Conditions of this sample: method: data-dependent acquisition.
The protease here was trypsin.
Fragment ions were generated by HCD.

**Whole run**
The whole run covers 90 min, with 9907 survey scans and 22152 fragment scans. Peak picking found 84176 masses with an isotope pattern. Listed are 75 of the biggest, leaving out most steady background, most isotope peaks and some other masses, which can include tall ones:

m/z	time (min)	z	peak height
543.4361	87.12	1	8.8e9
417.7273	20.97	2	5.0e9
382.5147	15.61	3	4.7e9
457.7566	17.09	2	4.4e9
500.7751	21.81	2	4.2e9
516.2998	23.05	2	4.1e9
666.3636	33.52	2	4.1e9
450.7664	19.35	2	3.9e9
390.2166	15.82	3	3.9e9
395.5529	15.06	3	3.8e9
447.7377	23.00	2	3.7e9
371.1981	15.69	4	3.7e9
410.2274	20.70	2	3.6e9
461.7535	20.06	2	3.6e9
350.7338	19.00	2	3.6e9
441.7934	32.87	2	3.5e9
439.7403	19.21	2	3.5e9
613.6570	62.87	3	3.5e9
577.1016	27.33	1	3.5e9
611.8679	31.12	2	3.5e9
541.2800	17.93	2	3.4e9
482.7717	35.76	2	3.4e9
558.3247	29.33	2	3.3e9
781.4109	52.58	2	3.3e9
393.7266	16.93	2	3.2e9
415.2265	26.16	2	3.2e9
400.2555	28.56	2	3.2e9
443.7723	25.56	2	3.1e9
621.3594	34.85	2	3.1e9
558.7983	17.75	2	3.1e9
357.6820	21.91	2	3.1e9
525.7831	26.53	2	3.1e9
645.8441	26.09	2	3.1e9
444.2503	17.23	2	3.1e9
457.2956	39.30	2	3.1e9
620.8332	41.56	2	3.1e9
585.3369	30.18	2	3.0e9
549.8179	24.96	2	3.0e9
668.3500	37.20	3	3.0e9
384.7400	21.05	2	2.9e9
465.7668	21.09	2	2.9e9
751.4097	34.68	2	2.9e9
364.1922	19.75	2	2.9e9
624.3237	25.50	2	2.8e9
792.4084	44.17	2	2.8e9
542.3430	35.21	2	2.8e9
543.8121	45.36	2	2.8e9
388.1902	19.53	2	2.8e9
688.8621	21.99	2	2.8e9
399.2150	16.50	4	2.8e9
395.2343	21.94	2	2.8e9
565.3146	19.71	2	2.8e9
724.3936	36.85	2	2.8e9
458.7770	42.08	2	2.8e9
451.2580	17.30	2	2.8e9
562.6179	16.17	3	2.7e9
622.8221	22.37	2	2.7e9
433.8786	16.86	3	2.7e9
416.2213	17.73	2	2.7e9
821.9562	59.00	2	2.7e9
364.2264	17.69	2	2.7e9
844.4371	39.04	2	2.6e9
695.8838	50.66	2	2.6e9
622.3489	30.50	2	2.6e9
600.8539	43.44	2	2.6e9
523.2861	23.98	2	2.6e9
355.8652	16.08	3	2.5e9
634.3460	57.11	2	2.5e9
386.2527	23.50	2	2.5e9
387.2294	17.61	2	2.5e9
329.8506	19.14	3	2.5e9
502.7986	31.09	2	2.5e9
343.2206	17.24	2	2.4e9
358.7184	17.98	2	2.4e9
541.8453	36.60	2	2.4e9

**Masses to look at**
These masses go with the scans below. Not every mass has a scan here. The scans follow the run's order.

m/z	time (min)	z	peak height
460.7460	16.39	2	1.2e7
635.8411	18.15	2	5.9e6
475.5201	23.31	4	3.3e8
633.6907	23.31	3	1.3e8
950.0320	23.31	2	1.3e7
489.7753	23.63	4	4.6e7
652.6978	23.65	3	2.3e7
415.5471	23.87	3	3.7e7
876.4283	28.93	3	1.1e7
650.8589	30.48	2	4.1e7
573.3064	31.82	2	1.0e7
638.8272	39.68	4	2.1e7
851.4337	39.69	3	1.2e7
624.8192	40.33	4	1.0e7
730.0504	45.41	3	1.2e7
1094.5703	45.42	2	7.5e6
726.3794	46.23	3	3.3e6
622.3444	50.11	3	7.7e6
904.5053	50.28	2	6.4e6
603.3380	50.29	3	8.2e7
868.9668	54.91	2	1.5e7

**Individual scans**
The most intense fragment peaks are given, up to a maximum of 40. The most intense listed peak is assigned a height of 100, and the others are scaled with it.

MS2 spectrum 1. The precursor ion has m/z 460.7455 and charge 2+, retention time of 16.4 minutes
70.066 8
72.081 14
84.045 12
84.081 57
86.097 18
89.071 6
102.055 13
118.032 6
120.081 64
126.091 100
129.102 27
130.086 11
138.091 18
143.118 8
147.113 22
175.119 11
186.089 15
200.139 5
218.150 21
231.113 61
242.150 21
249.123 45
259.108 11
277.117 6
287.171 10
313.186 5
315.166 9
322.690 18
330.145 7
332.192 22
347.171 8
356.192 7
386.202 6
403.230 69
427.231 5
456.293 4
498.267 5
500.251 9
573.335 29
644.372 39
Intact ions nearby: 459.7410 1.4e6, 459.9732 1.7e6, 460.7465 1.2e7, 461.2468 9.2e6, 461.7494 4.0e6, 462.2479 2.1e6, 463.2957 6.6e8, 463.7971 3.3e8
Assignment: EFAK[+42.0106]ANAK (fairly high, 90%)
Explained peaks: 147.113 is y1; 218.150 is y2; 332.192 is y3; 403.230 is y4; 573.335 is y5; 287.171 is y5++; 644.372 is y6; 322.690 is y6++; 277.117 is b2; 129.102 is y1-H2O; 130.086 is y1-NH3; 200.139 is y2-H2O; 315.166 is y3-NH3; 386.202 is y4-NH3; 259.108 is b2-H2O; 330.145 is b3-H2O; 500.251 is b4-H2O; 102.055 is a1; 249.123 is a2; 186.089 is internal AN; 242.150 is internal AK[+42.0106]; 313.186 is internal AK[+42.0106]A; 356.192 is internal K[+42.0106]AN; 427.231 is internal AK[+42.0106]AN; 84.045 is immonium E-H2O; 84.081 is immonium K-NH3; 120.081 is immonium F; 126.091 is immonium K(ac)-NH3; 143.118 is immonium K(ac)

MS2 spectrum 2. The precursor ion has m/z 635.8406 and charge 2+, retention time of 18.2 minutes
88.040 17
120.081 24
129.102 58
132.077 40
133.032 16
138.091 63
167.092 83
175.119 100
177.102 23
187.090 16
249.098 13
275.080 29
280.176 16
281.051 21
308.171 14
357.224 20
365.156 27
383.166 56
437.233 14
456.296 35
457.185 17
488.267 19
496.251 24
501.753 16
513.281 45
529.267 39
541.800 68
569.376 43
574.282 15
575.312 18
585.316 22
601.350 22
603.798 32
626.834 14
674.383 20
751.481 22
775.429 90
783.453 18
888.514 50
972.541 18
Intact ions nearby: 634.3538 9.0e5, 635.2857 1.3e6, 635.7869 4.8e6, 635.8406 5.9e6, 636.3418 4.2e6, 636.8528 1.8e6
Assignment: TSH[+57.0215]ITVVVSDR (medium, 75%); or another sequence or form (very low, 25%)
Explained peaks: 175.119 is y1; 575.312 is y5; 674.383 is y6; 775.429 is y7; 888.514 is y8; 541.800 is y9++; 585.316 is y10++; 383.166 is b3; 496.251 is b4; 365.156 is b3-H2O; 626.834 is p-H2O++; 88.040 is immonium D

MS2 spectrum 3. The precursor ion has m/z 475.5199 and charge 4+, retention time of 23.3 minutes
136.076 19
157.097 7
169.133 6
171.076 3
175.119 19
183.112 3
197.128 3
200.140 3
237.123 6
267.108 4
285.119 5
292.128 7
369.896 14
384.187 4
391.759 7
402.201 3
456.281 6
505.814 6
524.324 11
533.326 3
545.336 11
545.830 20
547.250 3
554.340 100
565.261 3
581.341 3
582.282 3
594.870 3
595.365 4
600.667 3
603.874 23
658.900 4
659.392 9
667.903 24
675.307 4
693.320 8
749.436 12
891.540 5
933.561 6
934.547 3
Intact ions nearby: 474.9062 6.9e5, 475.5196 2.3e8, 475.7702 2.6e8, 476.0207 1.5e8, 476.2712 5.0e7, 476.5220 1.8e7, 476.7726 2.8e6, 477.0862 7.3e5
Assignment: VGGSTYQVPVEVRPVRR (high, 99%)
Explained peaks: 175.119 is y1; 391.759 is y6++; 456.281 is y7++; 505.814 is y8++; 554.340 is y9++; 369.896 is y9+++; 603.874 is y10++; 667.903 is y11++; 749.436 is y12++; 600.667 is y16+++; 157.097 is b2; 402.201 is b5; 565.261 is b6; 693.320 is b7; 545.336 is y9-H2O++; 545.830 is y9-NH3++; 594.870 is y10-H2O++; 595.365 is y10-NH3++; 658.900 is y11-H2O++; 659.392 is y11-NH3++; 384.187 is b5-H2O; 547.250 is b6-H2O; 675.307 is b7-H2O; 169.133 is internal VP-CO; 197.128 is internal VP; 292.128 is internal YQ; 581.341 is internal PVEVR; 136.076 is immonium Y

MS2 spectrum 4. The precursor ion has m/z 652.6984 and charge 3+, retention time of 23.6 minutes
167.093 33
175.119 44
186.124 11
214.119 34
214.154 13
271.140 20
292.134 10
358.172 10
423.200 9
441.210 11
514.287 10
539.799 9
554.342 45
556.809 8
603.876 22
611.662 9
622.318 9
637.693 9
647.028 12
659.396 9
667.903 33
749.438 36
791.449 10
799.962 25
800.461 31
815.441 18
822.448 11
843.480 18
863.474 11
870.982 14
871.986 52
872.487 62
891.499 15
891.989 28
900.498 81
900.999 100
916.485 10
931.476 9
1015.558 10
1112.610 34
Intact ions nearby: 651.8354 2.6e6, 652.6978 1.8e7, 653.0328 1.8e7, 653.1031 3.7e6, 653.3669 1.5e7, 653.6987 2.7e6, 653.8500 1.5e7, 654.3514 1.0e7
Compared with scan 3, the neutral mass is about 57.02 Da heavier. Shared peaks include that scan's y1, y9++, y10++, y11++ and y12++. Shifted by that mass: scan 3's b2 to 214.119.
Assignment: [+57.0215]-VGGSTYQVPVEVRPVRR (fairly high, 85%); or another sequence or form (very low, 15%)
Explained peaks: 175.119 is y1; 554.342 is y9++; 603.876 is y10++; 667.903 is y11++; 749.438 is y12++; 799.962 is y13++; 843.480 is y14++; 871.986 is y15++; 900.498 is y16++; 214.119 is b2; 271.140 is b3; 358.172 is b4; 659.396 is y11-NH3++; 791.449 is y13-NH3++; 863.474 is y15-NH3++; 891.989 is y16-NH3++; 441.210 is b5-H2O; 186.124 is a2; 647.028 is p-NH3+++; 800.461 is y13++ 13C; 872.487 is y15++ 13C; 900.999 is y16++ 13C

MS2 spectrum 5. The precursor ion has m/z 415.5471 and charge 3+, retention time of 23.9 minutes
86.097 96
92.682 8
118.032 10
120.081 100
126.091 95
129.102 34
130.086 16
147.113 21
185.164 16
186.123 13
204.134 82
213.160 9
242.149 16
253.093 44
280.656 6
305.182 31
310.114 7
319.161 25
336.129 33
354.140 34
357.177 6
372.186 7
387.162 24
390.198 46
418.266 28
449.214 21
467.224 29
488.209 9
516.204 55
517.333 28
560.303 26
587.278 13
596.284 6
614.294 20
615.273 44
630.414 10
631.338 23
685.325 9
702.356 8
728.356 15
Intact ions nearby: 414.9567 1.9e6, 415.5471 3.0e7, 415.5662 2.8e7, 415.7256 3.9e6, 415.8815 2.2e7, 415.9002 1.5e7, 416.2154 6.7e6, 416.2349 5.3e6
Assignment: DHTLFAK[+42.0106]ADGK (fairly high, 90%)
Explained peaks: 147.113 is y1; 204.134 is y2; 319.161 is y3; 390.198 is y4; 560.303 is y5; 280.656 is y5++; 631.338 is y6; 253.093 is b2; 354.140 is b3; 467.224 is b4; 614.294 is b5; 685.325 is b6; 129.102 is y1-H2O; 130.086 is y1-NH3; 186.123 is y2-H2O; 372.186 is y4-H2O; 336.129 is b3-H2O; 449.214 is b4-H2O; 596.284 is b5-H2O; 242.149 is internal AK[+42.0106]; 357.177 is internal K[+42.0106]AD; 86.097 is immonium L/I; 120.081 is immonium F; 126.091 is immonium K(ac)-NH3

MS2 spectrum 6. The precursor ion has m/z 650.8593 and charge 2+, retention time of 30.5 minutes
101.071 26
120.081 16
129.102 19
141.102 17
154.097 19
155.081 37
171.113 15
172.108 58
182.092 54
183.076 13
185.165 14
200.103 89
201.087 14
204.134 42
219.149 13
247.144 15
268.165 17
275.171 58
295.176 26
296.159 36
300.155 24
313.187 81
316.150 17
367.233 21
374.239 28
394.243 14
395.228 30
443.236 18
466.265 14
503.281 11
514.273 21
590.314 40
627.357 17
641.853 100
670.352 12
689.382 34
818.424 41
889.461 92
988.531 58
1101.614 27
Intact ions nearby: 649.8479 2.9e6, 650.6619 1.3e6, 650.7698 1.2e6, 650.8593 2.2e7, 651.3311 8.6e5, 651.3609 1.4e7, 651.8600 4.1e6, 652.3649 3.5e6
Assignment: no peptide assigned

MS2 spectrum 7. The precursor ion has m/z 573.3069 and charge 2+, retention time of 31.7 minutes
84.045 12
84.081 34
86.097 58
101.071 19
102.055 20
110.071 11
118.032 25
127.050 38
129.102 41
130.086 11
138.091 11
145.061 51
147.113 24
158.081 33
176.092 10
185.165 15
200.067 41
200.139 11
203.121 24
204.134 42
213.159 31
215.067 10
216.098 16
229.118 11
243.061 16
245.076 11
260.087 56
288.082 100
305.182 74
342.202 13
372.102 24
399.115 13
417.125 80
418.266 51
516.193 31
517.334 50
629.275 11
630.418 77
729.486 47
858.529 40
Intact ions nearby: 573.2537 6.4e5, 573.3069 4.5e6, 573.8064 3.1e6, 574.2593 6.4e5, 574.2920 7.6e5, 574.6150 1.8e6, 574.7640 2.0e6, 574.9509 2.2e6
Assignment: [+57.0215]-DDEVIVLTGK (low, 55%); or DD[+57.0215]EVIVLTGK (very low, 10%); or D[+57.0215]DEVIVLTGK (very low, 10%); or another sequence or form (very low, 25%)
Same sequence; the site is what is uncertain.
Explained peaks for the first candidate: 147.113 is y1; 204.134 is y2; 305.182 is y3; 418.266 is y4; 517.334 is y5; 630.418 is y6; 729.486 is y7; 858.529 is y8; 288.082 is b2; 417.125 is b3; 516.193 is b4; 629.275 is b5; 129.102 is y1-H2O; 130.086 is y1-NH3; 399.115 is b3-H2O; 145.061 is a1; 260.087 is a2; 185.165 is internal VI-CO; 213.159 is internal VI; 229.118 is internal EV; 245.076 is internal DE; 342.202 is internal EVI; 84.045 is immonium E-H2O; 84.081 is immonium K-NH3; 86.097 is immonium L/I; 102.055 is immonium E

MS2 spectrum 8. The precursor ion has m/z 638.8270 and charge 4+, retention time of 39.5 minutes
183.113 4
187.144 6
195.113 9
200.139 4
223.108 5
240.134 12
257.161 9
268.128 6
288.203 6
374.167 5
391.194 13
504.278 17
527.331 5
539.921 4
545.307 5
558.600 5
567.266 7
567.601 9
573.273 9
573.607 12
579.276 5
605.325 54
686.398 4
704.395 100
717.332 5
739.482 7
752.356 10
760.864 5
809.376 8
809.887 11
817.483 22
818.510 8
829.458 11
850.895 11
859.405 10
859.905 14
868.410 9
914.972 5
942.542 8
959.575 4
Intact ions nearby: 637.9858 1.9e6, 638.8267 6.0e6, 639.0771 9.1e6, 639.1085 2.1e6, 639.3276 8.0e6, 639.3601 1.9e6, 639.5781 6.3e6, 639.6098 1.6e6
Assignment: [+57.0215]-QVSDGVAHIHASFNNTIVTITDR (very low, 30%); or another sequence or form (medium, 70%)
Explained peaks: 391.194 is y3; 504.278 is y4; 605.325 is y5; 704.395 is y6; 817.483 is y7; 760.864 is b14++; 868.410 is b16++; 579.276 is b16+++; 374.167 is y3-NH3; 268.128 is b2-NH3; 752.356 is b14-NH3++; 809.376 is b15-NH3++; 859.405 is b16-H2O++; 859.905 is b16-NH3++; 257.161 is a2

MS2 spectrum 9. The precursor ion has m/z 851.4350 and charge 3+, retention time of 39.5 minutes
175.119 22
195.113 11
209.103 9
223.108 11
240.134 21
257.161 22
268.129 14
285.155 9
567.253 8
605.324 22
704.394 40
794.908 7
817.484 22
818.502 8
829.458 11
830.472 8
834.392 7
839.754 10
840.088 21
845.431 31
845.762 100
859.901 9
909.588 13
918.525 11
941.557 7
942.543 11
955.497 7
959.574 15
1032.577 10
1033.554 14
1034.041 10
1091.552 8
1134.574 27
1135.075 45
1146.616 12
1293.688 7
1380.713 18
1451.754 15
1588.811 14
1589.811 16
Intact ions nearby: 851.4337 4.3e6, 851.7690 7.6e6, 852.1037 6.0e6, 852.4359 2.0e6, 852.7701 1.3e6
Assignment: [+57.0215]-QVSDGVAHIHASFNNTIVTITDR (low, 60%); or another sequence or form (low, 40%)
Explained peaks: 175.119 is y1; 605.324 is y5; 704.394 is y6; 817.484 is y7; 918.525 is y8; 1032.577 is y9; 1146.616 is y10; 1293.688 is y11; 1380.713 is y12; 1451.754 is y13; 1588.811 is y14; 794.908 is y14++; 955.497 is y17++; 1033.554 is y19++; 1134.574 is y21++; 285.155 is b2; 268.129 is b2-NH3; 859.901 is b16-NH3++; 257.161 is a2; 845.431 is p-H2O+++; 845.762 is p-NH3+++; 209.103 is internal AH; 1135.075 is y21++ 13C; 1589.811 is y14 13C

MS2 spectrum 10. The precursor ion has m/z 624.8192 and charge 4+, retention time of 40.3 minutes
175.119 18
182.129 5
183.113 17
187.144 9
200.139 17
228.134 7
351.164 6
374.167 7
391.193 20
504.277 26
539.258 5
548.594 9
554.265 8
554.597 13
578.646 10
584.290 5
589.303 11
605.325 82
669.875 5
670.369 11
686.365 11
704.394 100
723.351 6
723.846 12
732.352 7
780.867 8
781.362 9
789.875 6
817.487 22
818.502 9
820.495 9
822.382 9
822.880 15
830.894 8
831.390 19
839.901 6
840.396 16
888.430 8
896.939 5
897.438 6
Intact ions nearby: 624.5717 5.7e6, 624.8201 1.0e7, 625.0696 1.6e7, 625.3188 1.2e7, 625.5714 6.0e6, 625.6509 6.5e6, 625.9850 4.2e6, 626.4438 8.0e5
Assignment: QVSDGVAHIHASFNN[+0.9840]TIVTITDR (low, 50%); or QVSDGVAHIHASFN[+0.9840]NTIVTITDR (very low, 20%); or Q[+0.9840]VSDGVAHIHASFNNTIVTITDR (very low, 5%); or another sequence or form (very low, 25%)
Same sequence; the site is what is uncertain.
Explained peaks for the first candidate: 175.119 is y1; 391.193 is y3; 504.277 is y4; 605.325 is y5; 704.394 is y6; 228.134 is b2; 732.352 is b14++; 789.875 is b15++; 840.396 is b16++; 896.939 is b17++; 374.167 is y3-NH3; 723.351 is b14-H2O++; 723.846 is b14-NH3++; 780.867 is b15-H2O++; 781.362 is b15-NH3++; 831.390 is b16-H2O++; 888.430 is b17-NH3++; 200.139 is a2; 897.438 is b17++ 13C

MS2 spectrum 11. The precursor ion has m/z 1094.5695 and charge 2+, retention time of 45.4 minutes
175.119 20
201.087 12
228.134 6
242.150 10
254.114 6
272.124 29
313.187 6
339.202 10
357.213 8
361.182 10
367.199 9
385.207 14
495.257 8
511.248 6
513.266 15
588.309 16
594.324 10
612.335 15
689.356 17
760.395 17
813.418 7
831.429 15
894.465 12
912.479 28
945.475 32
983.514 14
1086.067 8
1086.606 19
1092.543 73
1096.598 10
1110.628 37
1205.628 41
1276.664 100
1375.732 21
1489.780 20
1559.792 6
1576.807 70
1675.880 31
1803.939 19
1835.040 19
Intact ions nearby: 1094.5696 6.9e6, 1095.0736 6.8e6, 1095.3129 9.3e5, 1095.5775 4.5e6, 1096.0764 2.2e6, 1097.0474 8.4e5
Assignment: EAAIQVSNVAIFNAATGK[+42.0106]ADR (fairly high, 90%)
Explained peaks: 175.119 is y1; 361.182 is y3; 588.309 is y5; 689.356 is y6; 760.395 is y7; 831.429 is y8; 945.475 is y9; 1092.543 is y10; 1205.628 is y11; 1276.664 is y12; 1375.732 is y13; 1489.780 is y14; 1576.807 is y15; 1675.880 is y16; 1803.939 is y17; 201.087 is b2; 272.124 is b3; 385.207 is b4; 513.266 is b5; 612.335 is b6; 912.479 is b9; 983.514 is b10; 1096.598 is b11; 1559.792 is y15-NH3; 254.114 is b3-H2O; 367.199 is b4-H2O; 495.257 is b5-H2O; 594.324 is b6-H2O; 894.465 is b9-H2O; 357.213 is a4; 1086.067 is p-NH3++; 228.134 is internal QV; 242.150 is internal IQ; 313.187 is internal AIQ

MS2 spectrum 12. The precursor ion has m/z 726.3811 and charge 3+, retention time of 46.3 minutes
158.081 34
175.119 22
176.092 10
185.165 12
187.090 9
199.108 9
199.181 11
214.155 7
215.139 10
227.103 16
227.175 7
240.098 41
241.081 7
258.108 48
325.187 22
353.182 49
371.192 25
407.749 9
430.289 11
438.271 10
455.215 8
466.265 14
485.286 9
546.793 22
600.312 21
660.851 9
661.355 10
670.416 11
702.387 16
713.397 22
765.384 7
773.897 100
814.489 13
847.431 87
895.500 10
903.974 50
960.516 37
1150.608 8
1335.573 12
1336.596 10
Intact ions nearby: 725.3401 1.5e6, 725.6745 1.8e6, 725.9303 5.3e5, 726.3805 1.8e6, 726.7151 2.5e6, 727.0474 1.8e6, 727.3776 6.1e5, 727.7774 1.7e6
Assignment: EQIIFPEIDYDK[+42.0106]VDRVR (fairly high, 90%)
Explained peaks: 175.119 is y1; 430.289 is y3; 814.489 is y6; 407.749 is y6++; 546.793 is y8++; 660.851 is y10++; 773.897 is y12++; 847.431 is y13++; 903.974 is y14++; 960.516 is y15++; 258.108 is b2; 371.192 is b3; 765.384 is y12-NH3++; 240.098 is b2-H2O; 241.081 is b2-NH3; 353.182 is b3-H2O; 466.265 is b4-H2O; 199.108 is internal PE-CO; 199.181 is internal II-CO; 227.103 is internal PE; 227.175 is internal II; 455.215 is internal PEID; 661.355 is y10++ 13C

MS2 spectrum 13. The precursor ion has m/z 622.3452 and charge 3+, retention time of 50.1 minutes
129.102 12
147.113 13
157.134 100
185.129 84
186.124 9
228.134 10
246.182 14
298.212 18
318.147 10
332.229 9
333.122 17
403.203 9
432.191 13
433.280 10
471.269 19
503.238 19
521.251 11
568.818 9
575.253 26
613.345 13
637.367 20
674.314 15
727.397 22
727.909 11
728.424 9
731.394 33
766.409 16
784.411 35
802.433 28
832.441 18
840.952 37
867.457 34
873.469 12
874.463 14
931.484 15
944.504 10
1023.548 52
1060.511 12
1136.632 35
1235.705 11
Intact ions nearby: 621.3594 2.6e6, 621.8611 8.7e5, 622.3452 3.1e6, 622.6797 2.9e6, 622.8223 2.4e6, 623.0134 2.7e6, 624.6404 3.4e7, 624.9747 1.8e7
Assignment: ALLNSMVIGVTEGFTK[+57.0215]K (fairly high, 90%)
Explained peaks: 147.113 is y1; 332.229 is y2; 433.280 is y3; 637.367 is y5; 766.409 is y6; 867.457 is y7; 1023.548 is y9; 1136.632 is y10; 568.818 is y10++; 1235.705 is y11; 727.397 is y13++; 784.411 is y14++; 840.952 is y15++; 185.129 is b2; 298.212 is b3; 129.102 is y1-H2O; 832.441 is y15-NH3++; 157.134 is a2; 228.134 is internal LN; 318.147 is internal SMV; 333.122 is internal NSM; 432.191 is internal NSMV

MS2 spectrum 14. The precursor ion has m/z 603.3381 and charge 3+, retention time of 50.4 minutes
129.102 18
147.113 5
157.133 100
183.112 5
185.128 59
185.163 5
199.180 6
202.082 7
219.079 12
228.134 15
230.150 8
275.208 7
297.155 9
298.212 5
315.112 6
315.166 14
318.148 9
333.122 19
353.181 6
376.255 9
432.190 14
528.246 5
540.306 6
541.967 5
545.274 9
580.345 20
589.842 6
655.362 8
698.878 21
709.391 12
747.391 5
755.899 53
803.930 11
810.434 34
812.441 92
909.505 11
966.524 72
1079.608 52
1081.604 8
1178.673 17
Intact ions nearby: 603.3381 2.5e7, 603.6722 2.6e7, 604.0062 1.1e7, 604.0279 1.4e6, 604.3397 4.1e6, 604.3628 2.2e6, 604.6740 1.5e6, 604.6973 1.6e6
Compared with scan 13, the neutral mass is about 57.02 Da lighter. Shared peaks include that scan's b2, b3 and y1. Shifted by that mass: scan 13's y2 to 275.208, y3 to 376.255, y5 to 580.345, y6 to 709.391, y7 to 810.434.
Assignment: ALLNSMVIGVTEGFTKK (high, 99%)
Explained peaks: 147.113 is y1; 275.208 is y2; 376.255 is y3; 580.345 is y5; 709.391 is y6; 810.434 is y7; 909.505 is y8; 966.524 is y9; 1079.608 is y10; 540.306 is y10++; 1178.673 is y11; 589.842 is y11++; 655.362 is y12++; 698.878 is y13++; 755.899 is y14++; 812.441 is y15++; 541.967 is y15+++; 185.128 is b2; 298.212 is b3; 129.102 is y1-H2O; 747.391 is y14-NH3++; 803.930 is y15-NH3++; 1081.604 is b11-H2O; 157.133 is a2; 202.082 is internal NS; 219.079 is internal SM; 228.134 is internal LN; 230.150 is internal TK; 297.155 is internal LNS-H2O; 315.112 is internal NSM-H2O; 315.166 is internal LNS; 318.148 is internal SMV; 333.122 is internal NSM; 432.190 is internal NSMV

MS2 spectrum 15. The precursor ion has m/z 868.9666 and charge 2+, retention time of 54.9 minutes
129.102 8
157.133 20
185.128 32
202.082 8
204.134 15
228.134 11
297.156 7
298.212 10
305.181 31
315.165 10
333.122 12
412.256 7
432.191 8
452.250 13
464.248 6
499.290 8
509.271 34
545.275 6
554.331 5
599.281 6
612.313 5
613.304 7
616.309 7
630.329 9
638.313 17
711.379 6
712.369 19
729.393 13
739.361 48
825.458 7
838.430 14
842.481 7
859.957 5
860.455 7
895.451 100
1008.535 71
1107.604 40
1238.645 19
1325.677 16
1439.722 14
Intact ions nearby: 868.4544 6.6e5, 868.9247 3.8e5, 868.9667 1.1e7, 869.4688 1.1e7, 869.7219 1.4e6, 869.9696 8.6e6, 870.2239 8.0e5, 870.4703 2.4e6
Assignment: not identified

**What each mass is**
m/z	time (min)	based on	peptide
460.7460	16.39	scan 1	EFAK[+42.0106]ANAK
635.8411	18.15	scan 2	TSH[+57.0215]ITVVVSDR (uncertain)
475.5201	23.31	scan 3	VGGSTYQVPVEVRPVRR
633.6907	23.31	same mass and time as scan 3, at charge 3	VGGSTYQVPVEVRPVRR
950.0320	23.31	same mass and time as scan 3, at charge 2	VGGSTYQVPVEVRPVRR
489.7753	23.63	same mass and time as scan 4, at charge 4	[+57.0215]-VGGSTYQVPVEVRPVRR
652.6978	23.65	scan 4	[+57.0215]-VGGSTYQVPVEVRPVRR
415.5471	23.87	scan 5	DHTLFAK[+42.0106]ADGK
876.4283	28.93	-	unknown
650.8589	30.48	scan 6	unknown
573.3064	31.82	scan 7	[+57.0215]-DDEVIVLTGK (uncertain)
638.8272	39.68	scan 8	[+57.0215]-QVSDGVAHIHASFNNTIVTITDR (only a guess)
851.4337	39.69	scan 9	[+57.0215]-QVSDGVAHIHASFNNTIVTITDR (uncertain)
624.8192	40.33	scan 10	QVSDGVAHIHASFNN[+0.9840]TIVTITDR (uncertain)
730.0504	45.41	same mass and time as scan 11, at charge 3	EAAIQVSNVAIFNAATGK[+42.0106]ADR
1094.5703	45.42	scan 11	EAAIQVSNVAIFNAATGK[+42.0106]ADR
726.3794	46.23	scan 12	EQIIFPEIDYDK[+42.0106]VDRVR
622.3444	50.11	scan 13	ALLNSMVIGVTEGFTK[+57.0215]K
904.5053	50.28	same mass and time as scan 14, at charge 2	ALLNSMVIGVTEGFTKK
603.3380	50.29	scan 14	ALLNSMVIGVTEGFTKK
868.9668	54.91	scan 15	unknown